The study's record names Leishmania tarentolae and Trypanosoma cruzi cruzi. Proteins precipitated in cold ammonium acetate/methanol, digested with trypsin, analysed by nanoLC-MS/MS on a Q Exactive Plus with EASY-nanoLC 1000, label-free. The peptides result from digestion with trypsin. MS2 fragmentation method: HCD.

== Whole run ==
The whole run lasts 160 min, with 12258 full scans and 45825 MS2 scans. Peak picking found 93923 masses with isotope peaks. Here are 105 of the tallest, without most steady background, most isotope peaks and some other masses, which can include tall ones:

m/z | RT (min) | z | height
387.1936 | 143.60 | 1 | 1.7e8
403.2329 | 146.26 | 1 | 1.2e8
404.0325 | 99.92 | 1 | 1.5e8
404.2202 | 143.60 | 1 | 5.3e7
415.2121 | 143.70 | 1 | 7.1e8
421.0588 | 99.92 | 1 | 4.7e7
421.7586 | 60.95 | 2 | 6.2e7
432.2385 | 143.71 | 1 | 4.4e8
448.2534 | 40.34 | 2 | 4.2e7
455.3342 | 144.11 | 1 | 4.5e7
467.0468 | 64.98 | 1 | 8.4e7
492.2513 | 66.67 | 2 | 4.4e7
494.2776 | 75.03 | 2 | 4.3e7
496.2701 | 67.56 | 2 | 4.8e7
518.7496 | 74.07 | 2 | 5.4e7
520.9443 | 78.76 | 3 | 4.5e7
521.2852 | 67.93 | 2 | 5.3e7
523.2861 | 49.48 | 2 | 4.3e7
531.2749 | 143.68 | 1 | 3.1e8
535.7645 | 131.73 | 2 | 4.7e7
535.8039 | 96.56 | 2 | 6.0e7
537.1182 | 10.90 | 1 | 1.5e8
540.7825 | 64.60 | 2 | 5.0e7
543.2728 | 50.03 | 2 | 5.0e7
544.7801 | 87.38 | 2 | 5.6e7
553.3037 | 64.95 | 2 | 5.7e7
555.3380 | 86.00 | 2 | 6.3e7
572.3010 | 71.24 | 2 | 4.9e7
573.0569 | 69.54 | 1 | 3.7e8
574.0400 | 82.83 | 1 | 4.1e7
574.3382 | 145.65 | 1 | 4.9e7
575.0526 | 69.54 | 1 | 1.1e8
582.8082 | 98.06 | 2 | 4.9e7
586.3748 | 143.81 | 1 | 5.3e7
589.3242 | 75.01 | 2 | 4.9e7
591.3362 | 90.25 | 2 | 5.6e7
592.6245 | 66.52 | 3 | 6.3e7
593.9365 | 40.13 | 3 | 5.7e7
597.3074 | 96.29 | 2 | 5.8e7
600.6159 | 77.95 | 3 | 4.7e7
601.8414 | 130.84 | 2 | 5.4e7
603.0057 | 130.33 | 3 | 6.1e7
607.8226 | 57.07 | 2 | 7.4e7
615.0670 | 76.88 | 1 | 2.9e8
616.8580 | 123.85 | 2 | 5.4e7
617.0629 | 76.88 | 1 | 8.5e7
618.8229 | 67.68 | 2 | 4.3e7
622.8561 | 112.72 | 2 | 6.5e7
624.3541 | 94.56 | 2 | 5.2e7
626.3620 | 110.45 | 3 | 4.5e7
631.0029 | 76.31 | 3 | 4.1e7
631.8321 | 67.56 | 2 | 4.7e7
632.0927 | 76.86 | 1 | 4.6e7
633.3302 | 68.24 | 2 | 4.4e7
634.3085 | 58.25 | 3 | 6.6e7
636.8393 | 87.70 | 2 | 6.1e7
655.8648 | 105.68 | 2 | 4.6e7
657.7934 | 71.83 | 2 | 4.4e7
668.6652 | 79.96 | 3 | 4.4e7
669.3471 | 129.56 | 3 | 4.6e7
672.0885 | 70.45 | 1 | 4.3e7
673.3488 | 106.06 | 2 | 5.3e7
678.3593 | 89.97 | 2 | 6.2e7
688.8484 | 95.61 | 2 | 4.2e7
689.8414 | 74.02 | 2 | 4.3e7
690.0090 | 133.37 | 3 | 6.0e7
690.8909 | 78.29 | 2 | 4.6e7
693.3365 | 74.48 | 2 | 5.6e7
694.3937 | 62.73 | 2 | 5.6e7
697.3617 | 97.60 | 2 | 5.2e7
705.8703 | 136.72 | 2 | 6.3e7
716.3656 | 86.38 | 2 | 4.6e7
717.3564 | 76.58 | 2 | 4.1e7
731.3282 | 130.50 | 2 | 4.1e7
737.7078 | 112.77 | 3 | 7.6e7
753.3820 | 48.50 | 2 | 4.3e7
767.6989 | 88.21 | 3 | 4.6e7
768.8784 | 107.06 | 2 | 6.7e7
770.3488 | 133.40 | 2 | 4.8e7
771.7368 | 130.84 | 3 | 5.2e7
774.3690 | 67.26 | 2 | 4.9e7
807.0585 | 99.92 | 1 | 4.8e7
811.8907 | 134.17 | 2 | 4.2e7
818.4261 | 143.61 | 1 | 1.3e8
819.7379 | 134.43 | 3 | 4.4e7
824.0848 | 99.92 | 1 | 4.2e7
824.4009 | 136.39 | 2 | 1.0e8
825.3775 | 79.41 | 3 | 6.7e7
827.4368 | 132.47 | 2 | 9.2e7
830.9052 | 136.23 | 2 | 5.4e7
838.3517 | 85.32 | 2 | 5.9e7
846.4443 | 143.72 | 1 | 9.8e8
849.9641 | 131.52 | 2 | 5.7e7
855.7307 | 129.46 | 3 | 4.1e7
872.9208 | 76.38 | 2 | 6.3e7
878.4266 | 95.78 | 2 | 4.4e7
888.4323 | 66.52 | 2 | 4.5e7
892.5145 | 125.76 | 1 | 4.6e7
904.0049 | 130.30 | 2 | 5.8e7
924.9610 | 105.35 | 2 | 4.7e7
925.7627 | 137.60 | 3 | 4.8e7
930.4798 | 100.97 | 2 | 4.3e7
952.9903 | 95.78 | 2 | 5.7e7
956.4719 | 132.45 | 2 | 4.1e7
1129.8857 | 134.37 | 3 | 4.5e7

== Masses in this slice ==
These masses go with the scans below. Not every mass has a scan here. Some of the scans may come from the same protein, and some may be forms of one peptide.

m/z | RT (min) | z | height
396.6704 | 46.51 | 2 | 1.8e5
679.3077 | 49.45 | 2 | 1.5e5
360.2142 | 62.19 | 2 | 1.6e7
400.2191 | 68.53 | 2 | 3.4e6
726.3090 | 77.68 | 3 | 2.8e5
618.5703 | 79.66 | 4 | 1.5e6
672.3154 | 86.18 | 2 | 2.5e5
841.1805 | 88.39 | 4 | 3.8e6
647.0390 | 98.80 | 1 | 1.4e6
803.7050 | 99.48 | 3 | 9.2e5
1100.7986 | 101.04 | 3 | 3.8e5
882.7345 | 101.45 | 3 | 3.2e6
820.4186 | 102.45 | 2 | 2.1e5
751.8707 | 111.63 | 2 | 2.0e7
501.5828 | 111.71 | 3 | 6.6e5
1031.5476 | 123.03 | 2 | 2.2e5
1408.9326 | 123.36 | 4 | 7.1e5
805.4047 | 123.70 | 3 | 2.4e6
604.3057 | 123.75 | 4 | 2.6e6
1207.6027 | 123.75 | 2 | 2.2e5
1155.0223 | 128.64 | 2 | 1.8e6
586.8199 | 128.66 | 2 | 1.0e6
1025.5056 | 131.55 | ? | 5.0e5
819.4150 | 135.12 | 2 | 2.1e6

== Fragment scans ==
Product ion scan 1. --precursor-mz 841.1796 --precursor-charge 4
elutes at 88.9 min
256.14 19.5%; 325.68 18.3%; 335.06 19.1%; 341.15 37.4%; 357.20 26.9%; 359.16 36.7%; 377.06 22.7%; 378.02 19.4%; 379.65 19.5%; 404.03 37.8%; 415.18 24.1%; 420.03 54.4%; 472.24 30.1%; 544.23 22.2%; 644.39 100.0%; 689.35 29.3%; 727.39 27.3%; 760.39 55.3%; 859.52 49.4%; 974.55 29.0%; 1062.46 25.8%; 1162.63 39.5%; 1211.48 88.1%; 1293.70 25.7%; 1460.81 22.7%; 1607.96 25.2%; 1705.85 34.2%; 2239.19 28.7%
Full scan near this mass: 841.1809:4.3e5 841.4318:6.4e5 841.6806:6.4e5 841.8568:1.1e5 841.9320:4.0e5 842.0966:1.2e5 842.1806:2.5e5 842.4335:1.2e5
Proposed peptides: unknown

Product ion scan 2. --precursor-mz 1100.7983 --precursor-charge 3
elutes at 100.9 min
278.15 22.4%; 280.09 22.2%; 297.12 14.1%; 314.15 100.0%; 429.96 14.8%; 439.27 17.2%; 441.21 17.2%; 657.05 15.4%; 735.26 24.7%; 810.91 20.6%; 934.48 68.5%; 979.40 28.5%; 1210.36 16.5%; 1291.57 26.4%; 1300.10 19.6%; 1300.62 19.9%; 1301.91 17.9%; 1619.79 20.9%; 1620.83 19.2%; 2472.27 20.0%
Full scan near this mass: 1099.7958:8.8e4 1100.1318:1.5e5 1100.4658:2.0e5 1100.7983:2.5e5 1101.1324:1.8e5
Proposed peptides: not identified

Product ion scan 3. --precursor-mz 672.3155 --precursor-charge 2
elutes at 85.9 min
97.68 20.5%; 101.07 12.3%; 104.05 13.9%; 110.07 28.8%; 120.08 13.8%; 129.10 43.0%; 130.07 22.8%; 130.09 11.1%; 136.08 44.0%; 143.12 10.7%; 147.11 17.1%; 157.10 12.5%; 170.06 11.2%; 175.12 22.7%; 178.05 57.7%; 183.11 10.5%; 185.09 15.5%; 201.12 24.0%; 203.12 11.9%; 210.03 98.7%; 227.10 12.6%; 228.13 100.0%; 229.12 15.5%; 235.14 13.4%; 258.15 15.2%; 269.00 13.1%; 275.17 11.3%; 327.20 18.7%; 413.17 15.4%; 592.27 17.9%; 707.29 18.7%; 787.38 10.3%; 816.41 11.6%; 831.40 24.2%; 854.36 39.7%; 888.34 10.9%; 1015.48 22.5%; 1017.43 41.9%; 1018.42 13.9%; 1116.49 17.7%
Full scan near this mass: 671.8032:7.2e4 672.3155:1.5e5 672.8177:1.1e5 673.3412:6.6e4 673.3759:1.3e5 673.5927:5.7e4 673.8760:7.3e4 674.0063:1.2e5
Proposed peptides:
* INVYFDESSGGR [confident, 99%]
Protein: Beta tubulin (LtaPh_3308891, A0A640KQN0)
Peak assignments: 120.08 is imm F | 136.08 is imm Y | 175.12 is y1 | 228.13 is b2 | 327.20 is b3 | 592.27 is y6 | 707.29 is y7 | 854.36 is y8 | 1017.43 is y9 | 1116.49 is y10

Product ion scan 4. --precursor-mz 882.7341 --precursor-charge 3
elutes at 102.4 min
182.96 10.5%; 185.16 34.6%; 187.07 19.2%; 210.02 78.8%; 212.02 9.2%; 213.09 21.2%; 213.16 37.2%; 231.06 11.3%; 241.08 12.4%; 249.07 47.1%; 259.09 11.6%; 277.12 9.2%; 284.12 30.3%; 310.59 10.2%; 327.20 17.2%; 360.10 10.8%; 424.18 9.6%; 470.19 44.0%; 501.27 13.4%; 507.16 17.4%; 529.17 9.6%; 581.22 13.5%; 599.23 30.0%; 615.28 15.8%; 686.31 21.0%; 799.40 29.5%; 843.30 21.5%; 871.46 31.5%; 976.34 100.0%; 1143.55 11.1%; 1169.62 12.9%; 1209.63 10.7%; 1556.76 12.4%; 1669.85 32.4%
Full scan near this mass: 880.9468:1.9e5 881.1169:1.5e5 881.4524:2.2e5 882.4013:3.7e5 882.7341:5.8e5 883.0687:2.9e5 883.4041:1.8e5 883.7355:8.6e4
Proposed peptides: unidentified
Some peaks fit a peptide that may have been co-isolated: VLNSSGAKNPPSGFEAIPDAGEEEDD [z=3] - 213.16 is b2 | 249.07 is y2 | 327.20 is b3 | 501.27 is b5 | 507.16 is y4 | 871.46 is b9 | 976.34 is y9 | 1556.76 is b16 | 1669.85 is b17

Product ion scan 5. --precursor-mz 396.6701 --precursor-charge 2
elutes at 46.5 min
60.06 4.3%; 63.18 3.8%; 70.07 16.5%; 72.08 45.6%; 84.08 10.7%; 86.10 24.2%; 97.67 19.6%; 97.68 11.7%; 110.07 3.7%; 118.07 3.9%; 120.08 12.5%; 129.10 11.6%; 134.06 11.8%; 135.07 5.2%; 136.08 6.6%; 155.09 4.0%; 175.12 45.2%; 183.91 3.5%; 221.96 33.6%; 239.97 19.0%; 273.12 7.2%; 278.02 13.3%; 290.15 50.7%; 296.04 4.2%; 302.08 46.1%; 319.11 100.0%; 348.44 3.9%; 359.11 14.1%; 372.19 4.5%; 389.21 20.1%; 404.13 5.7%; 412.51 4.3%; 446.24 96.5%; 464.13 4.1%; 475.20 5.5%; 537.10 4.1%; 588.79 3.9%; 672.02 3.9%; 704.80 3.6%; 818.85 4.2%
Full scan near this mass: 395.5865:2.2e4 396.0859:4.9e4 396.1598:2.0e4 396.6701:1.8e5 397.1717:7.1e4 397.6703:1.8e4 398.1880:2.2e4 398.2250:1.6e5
Proposed peptides:
* DC(+57.02)AGVDR [confident, 98%]
Protein: adenylate cyclase (C3747_12g313, A0A2V2XEI8, Trypanosoma cruzi)
Peak assignments: 72.08 is imm V | 175.12 is y1 | 273.12 is y2-NH3 | 290.15 is y2 | 319.11 is a3 | 372.19 is y3-NH3 | 389.21 is y3 | 404.13 is b4 | 446.24 is y4

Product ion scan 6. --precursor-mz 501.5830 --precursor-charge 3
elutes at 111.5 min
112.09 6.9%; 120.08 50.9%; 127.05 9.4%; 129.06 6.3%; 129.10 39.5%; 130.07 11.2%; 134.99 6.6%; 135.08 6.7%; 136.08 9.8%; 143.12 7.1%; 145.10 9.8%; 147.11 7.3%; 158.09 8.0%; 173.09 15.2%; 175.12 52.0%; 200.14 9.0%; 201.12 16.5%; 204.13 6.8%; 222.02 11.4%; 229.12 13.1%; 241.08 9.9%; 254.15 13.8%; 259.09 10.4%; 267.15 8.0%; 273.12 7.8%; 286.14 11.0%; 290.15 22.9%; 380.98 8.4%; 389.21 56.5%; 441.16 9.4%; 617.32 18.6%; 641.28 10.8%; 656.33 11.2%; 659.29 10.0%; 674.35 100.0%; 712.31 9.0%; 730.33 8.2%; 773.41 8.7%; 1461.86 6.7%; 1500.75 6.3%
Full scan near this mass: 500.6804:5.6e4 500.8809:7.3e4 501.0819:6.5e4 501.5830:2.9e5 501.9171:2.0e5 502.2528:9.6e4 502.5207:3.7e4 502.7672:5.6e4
Proposed peptides:
* ATVEEEAVGDLVDR [confident, 99%]
Protein: Uncharacterized protein (LtaPh_0100600, A0A640K7S3)
Peak assignments: 112.09 is imm R-NH3 | 145.10 is a2 | 158.09 is y1-NH3 | 173.09 is b2 | 175.12 is y1 | 201.12 is int(TV) | 229.12 is int(VE) | 241.08 is int(EE-H2O) | 254.15 is b3-H2O | 259.09 is int(EE) | 273.12 is y2-NH3 | 286.14 is int(GDL) | 290.15 is y2 | 389.21 is y3 | 617.32 is y5 | 641.28 is b6-H2O | 656.33 is y6-H2O | 659.29 is b6 | 674.35 is y6 | 712.31 is b7-H2O | 730.33 is b7 | 773.41 is y7

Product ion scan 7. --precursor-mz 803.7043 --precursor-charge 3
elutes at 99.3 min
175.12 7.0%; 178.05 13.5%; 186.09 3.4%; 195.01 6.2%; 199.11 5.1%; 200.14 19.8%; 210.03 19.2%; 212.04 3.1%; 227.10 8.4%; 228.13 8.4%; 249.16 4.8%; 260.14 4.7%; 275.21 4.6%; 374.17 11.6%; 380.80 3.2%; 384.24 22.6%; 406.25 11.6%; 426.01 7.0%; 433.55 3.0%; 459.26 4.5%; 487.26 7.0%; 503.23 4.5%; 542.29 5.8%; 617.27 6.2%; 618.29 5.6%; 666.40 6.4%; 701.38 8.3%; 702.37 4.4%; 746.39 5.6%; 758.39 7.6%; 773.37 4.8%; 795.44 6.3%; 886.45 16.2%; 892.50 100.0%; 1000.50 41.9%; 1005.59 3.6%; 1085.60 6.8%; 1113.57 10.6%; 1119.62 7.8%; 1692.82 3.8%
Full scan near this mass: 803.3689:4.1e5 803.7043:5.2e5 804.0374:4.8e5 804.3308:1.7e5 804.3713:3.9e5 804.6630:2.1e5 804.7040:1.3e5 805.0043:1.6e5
Proposed peptides: unidentified

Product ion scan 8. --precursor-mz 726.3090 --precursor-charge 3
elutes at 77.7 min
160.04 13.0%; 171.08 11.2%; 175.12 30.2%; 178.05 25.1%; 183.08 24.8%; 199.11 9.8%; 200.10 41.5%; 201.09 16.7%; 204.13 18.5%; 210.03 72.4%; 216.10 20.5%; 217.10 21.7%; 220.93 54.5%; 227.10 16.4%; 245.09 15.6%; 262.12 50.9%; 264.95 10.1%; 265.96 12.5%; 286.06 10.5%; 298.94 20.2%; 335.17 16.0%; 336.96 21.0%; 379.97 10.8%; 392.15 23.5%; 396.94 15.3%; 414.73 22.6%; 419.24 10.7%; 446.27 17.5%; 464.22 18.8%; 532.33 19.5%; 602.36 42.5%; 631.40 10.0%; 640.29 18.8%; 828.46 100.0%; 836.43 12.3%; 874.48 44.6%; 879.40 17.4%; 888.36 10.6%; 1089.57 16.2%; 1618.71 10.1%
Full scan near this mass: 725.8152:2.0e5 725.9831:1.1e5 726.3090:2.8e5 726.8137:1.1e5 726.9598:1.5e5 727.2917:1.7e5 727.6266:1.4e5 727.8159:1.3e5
Proposed peptides: no peptide assigned

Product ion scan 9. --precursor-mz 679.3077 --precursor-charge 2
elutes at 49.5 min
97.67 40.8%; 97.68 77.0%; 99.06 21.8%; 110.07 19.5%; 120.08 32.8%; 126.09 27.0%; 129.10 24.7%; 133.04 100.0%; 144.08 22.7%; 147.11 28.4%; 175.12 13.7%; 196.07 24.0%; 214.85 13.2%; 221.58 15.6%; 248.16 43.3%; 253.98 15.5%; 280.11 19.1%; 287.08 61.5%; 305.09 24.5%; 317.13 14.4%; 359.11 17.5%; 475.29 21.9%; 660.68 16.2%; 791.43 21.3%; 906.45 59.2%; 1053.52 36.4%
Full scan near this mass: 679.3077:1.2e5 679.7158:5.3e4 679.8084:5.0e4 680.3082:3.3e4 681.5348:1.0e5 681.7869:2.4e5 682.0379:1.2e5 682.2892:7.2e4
Proposed peptides:
* GSC(+57.02)FDTSQQVTK [confident, 99%]
Protein: RNA helicase (LtaPh_3431400, A0A640KRK1)
Peak assignments: 120.08 is imm F | 129.10 is y1-H2O | 133.04 is imm C(cam) | 147.11 is y1 | 248.16 is y2 | 287.08 is b3-H2O | 305.09 is b3 | 475.29 is y4 | 791.43 is y7 | 906.45 is y8 | 1053.52 is y9

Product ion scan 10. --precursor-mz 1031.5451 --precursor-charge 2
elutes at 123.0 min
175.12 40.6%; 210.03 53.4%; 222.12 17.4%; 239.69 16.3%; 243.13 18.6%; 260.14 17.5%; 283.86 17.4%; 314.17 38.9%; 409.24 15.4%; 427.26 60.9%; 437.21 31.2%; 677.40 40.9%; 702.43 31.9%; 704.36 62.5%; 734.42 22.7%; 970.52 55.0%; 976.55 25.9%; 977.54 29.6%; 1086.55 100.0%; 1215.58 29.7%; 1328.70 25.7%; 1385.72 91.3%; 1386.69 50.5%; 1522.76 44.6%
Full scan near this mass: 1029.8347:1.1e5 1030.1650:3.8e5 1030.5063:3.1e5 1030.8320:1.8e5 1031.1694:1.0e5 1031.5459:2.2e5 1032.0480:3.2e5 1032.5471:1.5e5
Proposed peptides: none found

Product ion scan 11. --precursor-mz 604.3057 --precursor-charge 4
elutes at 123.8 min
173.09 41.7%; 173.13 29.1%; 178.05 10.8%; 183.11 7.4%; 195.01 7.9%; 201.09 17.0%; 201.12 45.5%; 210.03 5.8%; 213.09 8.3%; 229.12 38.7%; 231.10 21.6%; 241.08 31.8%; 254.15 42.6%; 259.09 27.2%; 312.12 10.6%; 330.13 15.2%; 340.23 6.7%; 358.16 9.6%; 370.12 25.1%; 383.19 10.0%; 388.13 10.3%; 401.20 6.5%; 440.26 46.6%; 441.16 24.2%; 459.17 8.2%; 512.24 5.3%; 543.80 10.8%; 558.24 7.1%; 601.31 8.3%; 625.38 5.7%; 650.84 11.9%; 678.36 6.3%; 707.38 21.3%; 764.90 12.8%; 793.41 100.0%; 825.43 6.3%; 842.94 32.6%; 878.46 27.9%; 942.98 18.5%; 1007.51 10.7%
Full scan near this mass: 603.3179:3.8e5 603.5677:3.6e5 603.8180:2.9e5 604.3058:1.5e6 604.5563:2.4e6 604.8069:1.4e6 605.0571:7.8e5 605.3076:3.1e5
Proposed peptides:
* ATVEEEAVGDLVDRMSSGKPPRA [confident, 99%]
Protein: Uncharacterized protein (LtaPh_0100600, A0A640K7S3)
Peak assignments: 173.09 is b2 | 173.13 is int(TV-CO) | 183.11 is int(TV-H2O) | 201.09 is int(EA) | 201.12 is int(TV) | 229.12 is int(VE) | 231.10 is int(EE-CO) | 241.08 is int(EE-H2O) | 254.15 is b3-H2O | 259.09 is int(EE) | 312.12 is int(EEA-H2O) | 330.13 is int(EEA) | 358.16 is int(VEE) | 370.12 is int(EEE-H2O) | 383.19 is b4-H2O | 388.13 is int(EEE) | 401.20 is b4 | 440.26 is y4 | 512.24 is b5-H2O | 543.80 is y10++ | 601.31 is y11++ | 625.38 is y6 | 650.84 is y12++ | 707.38 is y13++ | 764.90 is y14++ | 793.41 is y15++ | 842.94 is y16++ | 878.46 is y17++ | 942.98 is y18++ | 1007.51 is y19++

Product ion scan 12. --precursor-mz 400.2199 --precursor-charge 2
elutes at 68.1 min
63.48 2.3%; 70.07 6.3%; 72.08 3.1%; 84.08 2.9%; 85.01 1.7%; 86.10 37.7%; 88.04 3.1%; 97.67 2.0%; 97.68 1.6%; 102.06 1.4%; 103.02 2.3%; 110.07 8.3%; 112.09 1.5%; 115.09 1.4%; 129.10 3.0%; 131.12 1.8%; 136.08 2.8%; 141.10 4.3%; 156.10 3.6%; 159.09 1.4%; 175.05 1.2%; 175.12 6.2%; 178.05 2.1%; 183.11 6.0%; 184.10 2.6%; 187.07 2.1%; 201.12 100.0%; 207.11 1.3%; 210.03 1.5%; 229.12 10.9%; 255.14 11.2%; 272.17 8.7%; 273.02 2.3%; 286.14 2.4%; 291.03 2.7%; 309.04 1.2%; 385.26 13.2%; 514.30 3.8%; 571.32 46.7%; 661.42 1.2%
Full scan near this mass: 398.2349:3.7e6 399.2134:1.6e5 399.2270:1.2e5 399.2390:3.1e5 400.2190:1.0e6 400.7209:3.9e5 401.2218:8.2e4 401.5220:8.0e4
Proposed peptides:
* DLGELPR [likely, 80%]
Peak assignments: 70.07 is imm P | 86.10 is imm L/I | 88.04 is a1 | 102.06 is imm E | 112.09 is imm R-NH3 | 175.12 is y1 | 187.07 is int(GE) | 201.12 is a2 | 229.12 is b2 | 255.14 is y2-NH3 | 272.17 is y2 | 286.14 is b3 | 385.26 is y3 | 514.30 is y4 | 571.32 is y5

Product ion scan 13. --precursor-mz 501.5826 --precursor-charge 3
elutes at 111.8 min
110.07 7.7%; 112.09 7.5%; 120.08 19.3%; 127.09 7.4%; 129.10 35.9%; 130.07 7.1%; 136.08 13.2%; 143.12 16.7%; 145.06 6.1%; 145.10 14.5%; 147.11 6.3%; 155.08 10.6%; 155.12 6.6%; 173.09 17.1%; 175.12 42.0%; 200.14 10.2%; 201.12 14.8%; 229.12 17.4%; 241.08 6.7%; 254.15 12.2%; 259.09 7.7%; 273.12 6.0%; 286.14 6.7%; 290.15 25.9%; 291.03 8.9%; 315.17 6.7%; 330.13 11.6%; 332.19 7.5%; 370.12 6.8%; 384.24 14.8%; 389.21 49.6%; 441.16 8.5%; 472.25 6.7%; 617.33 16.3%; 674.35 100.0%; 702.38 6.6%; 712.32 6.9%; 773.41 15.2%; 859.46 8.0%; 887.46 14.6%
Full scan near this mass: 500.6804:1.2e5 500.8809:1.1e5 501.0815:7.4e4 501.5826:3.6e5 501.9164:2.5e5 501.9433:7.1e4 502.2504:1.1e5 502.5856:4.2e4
Same precursor as scan 6 and at about the same time. The peaks in common include that scan's b2, y1, y2, y3, y5, y6 and y7.
Proposed peptides:
* ATVEEEAVGDLVDR [confident, 99%]
Protein: Uncharacterized protein (LtaPh_0100600, A0A640K7S3)
Peak assignments: 112.09 is imm R-NH3 | 145.10 is a2 | 155.08 is b2-H2O | 173.09 is b2 | 175.12 is y1 | 201.12 is int(TV) | 229.12 is int(VE) | 241.08 is int(EE-H2O) | 254.15 is b3-H2O | 259.09 is int(EE) | 273.12 is y2-NH3 | 286.14 is int(GDL) | 290.15 is y2 | 330.13 is int(EEA) | 389.21 is y3 | 617.33 is y5 | 674.35 is y6 | 773.41 is y7

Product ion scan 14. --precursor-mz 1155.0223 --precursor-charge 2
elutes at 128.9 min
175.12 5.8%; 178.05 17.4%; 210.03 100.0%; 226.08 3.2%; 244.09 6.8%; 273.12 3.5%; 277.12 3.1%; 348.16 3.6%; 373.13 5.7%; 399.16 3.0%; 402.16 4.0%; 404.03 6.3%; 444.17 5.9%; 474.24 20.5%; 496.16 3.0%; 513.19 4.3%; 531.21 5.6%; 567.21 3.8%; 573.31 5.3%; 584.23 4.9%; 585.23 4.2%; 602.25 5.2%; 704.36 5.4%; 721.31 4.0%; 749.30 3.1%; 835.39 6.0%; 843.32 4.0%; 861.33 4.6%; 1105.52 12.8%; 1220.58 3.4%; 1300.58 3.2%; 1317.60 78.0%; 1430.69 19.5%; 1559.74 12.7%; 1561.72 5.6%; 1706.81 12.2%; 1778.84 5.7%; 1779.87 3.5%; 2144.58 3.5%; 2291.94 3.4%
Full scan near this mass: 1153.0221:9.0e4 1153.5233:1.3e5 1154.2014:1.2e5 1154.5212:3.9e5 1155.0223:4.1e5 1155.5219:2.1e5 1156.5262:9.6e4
Proposed peptides: none found
Some peaks fit a peptide that may have been co-isolated: SANEEAFELPDGNVMMVGNQR [z=2] - 175.12 is y1 | 273.12 is b3 | 402.16 is b4 | 474.24 is y4 | 531.21 is b5 | 573.31 is y5 | 835.39 is y7 | 1105.52 is y10 | 1317.60 is y12 | 1430.69 is y13 | 1706.81 is y15

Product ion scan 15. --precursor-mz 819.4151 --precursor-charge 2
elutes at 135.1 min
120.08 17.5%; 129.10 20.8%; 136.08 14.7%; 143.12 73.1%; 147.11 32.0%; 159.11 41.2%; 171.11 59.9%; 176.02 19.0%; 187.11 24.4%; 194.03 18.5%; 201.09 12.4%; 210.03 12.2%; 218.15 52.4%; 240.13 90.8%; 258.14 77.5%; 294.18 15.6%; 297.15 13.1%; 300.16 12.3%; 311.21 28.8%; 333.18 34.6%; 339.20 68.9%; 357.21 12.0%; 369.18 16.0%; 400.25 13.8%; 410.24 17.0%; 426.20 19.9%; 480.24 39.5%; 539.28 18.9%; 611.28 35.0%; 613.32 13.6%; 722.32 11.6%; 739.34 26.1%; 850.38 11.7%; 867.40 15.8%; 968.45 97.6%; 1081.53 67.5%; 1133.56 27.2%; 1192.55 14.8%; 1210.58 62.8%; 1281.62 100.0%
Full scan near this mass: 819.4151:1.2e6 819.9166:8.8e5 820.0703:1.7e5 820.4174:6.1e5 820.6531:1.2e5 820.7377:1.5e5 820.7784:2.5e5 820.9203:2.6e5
Proposed peptides:
* GLSVAELTQQMFDAK [confident, 99%]
Protein: Beta tubulin (LtaPh_3308891, A0A640KQN0)
Peak assignments: 120.08 is imm F | 129.10 is y1-H2O | 143.12 is a2 | 147.11 is y1 | 159.11 is int(SV-CO) | 171.11 is b2 | 187.11 is int(SV) | 201.09 is int(AE) | 218.15 is y2 | 240.13 is b3-H2O | 258.14 is b3 | 300.16 is int(VAE) | 333.18 is y3 | 339.20 is b4-H2O | 357.21 is b4 | 410.24 is b5-H2O | 480.24 is y4 | 539.28 is b6-H2O | 611.28 is y5 | 722.32 is y6-NH3 | 739.34 is y6 | 850.38 is y7-NH3 | 867.40 is y7 | 968.45 is y8 | 1081.53 is y9 | 1210.58 is y10 | 1281.62 is y11

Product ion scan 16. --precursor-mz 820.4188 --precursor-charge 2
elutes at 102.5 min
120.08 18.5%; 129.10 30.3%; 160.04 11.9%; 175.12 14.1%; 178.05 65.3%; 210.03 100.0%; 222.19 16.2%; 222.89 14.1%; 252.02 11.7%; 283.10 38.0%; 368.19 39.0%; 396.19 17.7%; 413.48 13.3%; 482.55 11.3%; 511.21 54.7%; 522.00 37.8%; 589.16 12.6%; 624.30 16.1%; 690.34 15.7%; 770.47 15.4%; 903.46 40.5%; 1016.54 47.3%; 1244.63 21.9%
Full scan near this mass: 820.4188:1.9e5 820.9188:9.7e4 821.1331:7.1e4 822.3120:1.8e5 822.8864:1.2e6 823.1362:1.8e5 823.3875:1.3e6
Proposed peptides:
* (-17.03)-QGNIDLINVEEREK [probable, 90%]
Protein: 40S ribosomal protein S12 (LtaPh_1304500, A0A640KB31)
Peak assignments: 129.10 is y1-H2O | 283.10 is b3 | 368.19 is a4 | 396.19 is b4 | 511.21 is b5 | 624.30 is b6 | 690.34 is y5 | 903.46 is y7 | 1016.54 is y8 | 1244.63 is y10

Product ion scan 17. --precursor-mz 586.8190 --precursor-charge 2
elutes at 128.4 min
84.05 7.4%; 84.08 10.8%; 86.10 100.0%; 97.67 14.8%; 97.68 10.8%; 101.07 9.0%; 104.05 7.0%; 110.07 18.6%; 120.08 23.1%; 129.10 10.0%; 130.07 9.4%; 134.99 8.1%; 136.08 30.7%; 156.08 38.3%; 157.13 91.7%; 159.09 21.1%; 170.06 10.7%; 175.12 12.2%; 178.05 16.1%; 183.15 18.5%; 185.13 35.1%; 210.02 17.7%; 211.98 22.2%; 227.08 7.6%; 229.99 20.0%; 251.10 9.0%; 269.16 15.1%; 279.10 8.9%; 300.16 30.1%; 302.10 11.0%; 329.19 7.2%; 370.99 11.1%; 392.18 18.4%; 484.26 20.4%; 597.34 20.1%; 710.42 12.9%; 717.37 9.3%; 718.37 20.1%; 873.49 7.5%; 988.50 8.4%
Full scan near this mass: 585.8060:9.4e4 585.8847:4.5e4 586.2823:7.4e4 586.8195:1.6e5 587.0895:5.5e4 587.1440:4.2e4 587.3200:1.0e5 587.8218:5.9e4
Proposed peptides:
* ALDYLLSQLH [confident, 99%]
Protein: 40S ribosomal protein S12 (LtaPh_1304500, A0A640KB31)
Peak assignments: 84.05 is imm Q-NH3 | 86.10 is imm L/I | 101.07 is imm Q | 110.07 is imm H | 136.08 is imm Y | 156.08 is y1 | 157.13 is a2 | 185.13 is b2 | 251.10 is int(DY-CO) | 269.16 is y2 | 279.10 is int(DY) | 300.16 is b3 | 329.19 is int(LSQ) | 392.18 is int(LDY) | 484.26 is y4 | 597.34 is y5 | 710.42 is y6 | 873.49 is y7 | 988.50 is y8

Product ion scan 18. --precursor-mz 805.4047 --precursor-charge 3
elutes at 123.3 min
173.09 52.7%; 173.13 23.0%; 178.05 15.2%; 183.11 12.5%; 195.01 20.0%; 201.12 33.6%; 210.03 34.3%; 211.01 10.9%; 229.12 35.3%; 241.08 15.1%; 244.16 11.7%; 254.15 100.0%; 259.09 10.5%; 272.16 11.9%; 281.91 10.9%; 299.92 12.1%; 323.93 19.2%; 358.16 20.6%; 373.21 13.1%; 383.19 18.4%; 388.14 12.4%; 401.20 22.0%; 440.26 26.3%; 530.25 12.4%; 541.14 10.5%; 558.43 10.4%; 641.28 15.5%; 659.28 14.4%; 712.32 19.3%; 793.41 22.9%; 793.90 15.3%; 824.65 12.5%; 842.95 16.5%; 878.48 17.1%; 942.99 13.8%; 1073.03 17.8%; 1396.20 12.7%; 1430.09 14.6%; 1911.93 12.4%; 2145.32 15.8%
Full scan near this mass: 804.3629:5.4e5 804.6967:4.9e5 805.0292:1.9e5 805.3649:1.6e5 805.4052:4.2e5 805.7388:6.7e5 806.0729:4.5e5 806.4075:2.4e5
Same neutral mass as scan 11, at another charge. Recurring here: that scan's b2, b4, y4, y15++, y16++, y17++ and y18++.
Proposed peptides:
* ATVEEEAVGDLVDRMSSGKPPRA [probable, 90%]
Protein: Uncharacterized protein (LtaPh_0100600, A0A640K7S3)
Peak assignments: 173.09 is b2 | 173.13 is int(TV-CO) | 183.11 is int(TV-H2O) | 201.12 is int(TV) | 229.12 is int(VE) | 241.08 is int(EE-H2O) | 244.16 is a3 | 254.15 is b3-H2O | 259.09 is int(EE) | 272.16 is b3 | 358.16 is int(VEE) | 373.21 is a4 | 383.19 is b4-H2O | 388.14 is int(EEE) | 401.20 is b4 | 440.26 is y4 | 530.25 is b5 | 641.28 is b6-H2O | 659.28 is b6 | 712.32 is b7-H2O | 793.41 is y15++ | 842.95 is y16++ | 878.48 is y17++ | 942.99 is y18++

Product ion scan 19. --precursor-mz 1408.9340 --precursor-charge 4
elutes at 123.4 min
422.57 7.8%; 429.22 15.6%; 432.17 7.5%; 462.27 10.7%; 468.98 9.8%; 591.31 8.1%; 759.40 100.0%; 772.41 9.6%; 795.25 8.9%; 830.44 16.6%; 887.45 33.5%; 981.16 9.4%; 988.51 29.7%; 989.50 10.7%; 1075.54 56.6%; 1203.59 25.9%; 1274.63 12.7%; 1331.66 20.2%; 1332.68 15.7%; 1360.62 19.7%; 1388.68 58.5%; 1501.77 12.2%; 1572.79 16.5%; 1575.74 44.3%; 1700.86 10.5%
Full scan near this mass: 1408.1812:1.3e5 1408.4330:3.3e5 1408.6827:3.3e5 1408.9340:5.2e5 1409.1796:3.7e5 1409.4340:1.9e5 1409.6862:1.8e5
Proposed peptides: no peptide assigned

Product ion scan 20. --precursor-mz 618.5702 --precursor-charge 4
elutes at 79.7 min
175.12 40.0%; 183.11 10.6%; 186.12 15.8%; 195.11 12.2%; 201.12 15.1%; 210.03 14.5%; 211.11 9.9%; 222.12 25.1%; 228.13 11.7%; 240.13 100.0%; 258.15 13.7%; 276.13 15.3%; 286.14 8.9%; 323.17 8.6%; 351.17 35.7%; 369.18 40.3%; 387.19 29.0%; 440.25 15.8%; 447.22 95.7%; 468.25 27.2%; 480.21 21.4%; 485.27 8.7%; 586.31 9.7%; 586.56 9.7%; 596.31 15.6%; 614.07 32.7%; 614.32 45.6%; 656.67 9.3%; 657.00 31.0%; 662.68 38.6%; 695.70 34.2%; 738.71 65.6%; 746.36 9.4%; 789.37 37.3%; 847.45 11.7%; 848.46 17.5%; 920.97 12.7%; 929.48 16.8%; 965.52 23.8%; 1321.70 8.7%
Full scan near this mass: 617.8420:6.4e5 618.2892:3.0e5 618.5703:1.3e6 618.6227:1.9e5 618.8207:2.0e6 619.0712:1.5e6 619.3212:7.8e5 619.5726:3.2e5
Proposed peptides: unidentified

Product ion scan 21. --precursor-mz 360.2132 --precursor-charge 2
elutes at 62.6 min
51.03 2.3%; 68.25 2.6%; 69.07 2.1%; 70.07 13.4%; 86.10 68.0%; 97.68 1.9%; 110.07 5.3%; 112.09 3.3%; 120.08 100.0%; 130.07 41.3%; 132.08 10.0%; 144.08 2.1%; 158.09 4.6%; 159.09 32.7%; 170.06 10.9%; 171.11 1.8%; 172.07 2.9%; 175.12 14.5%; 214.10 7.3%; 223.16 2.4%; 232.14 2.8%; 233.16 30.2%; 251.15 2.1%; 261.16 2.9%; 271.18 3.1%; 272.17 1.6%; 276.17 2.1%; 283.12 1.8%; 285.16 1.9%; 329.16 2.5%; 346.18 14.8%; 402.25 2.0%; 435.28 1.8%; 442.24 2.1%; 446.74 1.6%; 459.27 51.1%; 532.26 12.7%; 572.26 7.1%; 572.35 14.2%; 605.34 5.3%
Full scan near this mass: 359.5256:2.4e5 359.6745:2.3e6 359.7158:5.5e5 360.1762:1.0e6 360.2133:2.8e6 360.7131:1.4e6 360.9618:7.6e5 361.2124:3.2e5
Proposed peptides:
* IFLGGRG [unlikely, 35%]
Protein: Putative retrotransposon hot spot protein (RHS) (C3747_170g72, A0A2V2W500, Trypanosoma cruzi), if the peptide is right
Peak assignments: 86.10 is imm L/I | 112.09 is imm R-NH3 | 120.08 is imm F | 171.11 is int(LG) | 232.14 is y2 | 233.16 is a2 | 261.16 is b2 | 329.16 is y4-NH3 | 346.18 is y4 | 442.24 is y5-NH3 | 459.27 is y5

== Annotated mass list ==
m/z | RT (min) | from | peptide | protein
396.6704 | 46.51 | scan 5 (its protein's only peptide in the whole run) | DC(+57.02)AGVDR | adenylate cyclase (A0A2V2XEI8) (rests on one peptide)
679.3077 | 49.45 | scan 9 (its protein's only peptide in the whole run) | GSC(+57.02)FDTSQQVTK | RNA helicase (A0A640KRK1) (rests on one peptide)
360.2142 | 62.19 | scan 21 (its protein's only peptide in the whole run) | IFLGGRG (only a guess) | Putative retrotransposon hot spot protein (RHS) (A0A2V2W500), if the peptide is right (rests on one peptide)
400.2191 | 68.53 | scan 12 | DLGELPR (uncertain) | -
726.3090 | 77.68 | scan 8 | unlabelled | -
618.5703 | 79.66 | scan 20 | unlabelled | -
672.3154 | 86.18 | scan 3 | INVYFDESSGGR | Beta tubulin (A0A640KQN0)
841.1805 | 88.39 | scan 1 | unlabelled | -
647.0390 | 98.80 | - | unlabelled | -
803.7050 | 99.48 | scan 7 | unlabelled | -
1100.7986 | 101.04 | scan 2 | unlabelled | -
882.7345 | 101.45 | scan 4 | unlabelled | -
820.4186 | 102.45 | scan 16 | (-17.03)-QGNIDLINVEEREK | 40S ribosomal protein S12 (A0A640KB31)
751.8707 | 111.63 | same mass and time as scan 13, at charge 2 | ATVEEEAVGDLVDR | Uncharacterized protein (A0A640K7S3)
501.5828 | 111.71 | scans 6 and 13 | ATVEEEAVGDLVDR | Uncharacterized protein (A0A640K7S3)
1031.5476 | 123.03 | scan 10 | unlabelled | -
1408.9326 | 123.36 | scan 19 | unlabelled | -
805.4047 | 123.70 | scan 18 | ATVEEEAVGDLVDRMSSGKPPRA | Uncharacterized protein (A0A640K7S3)
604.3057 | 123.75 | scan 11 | ATVEEEAVGDLVDRMSSGKPPRA | Uncharacterized protein (A0A640K7S3)
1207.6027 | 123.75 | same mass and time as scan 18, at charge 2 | ATVEEEAVGDLVDRMSSGKPPRA | Uncharacterized protein (A0A640K7S3)
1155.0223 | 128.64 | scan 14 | unlabelled | -
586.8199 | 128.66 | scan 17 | ALDYLLSQLH | 40S ribosomal protein S12 (A0A640KB31)
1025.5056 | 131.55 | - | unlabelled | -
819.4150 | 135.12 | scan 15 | GLSVAELTQQMFDAK | Beta tubulin (A0A640KQN0)

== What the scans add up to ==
- Scans 3 and 15: 2 peptides of Beta tubulin (LtaPh_3308891, A0A640KQN0). These scans cover residues 155-166 and 391-405 of its 551 residues.
- Scans 6, 11, 13 and 18: 2 peptides of Uncharacterized protein (LtaPh_0100600, A0A640K7S3). These scans cover residues 220-242 of its 242 residues.
- Scans 16 and 17: 2 peptides of 40S ribosomal protein S12 (LtaPh_1304500, A0A640KB31). These scans cover residues 164-177 and 213-222 of its 222 residues.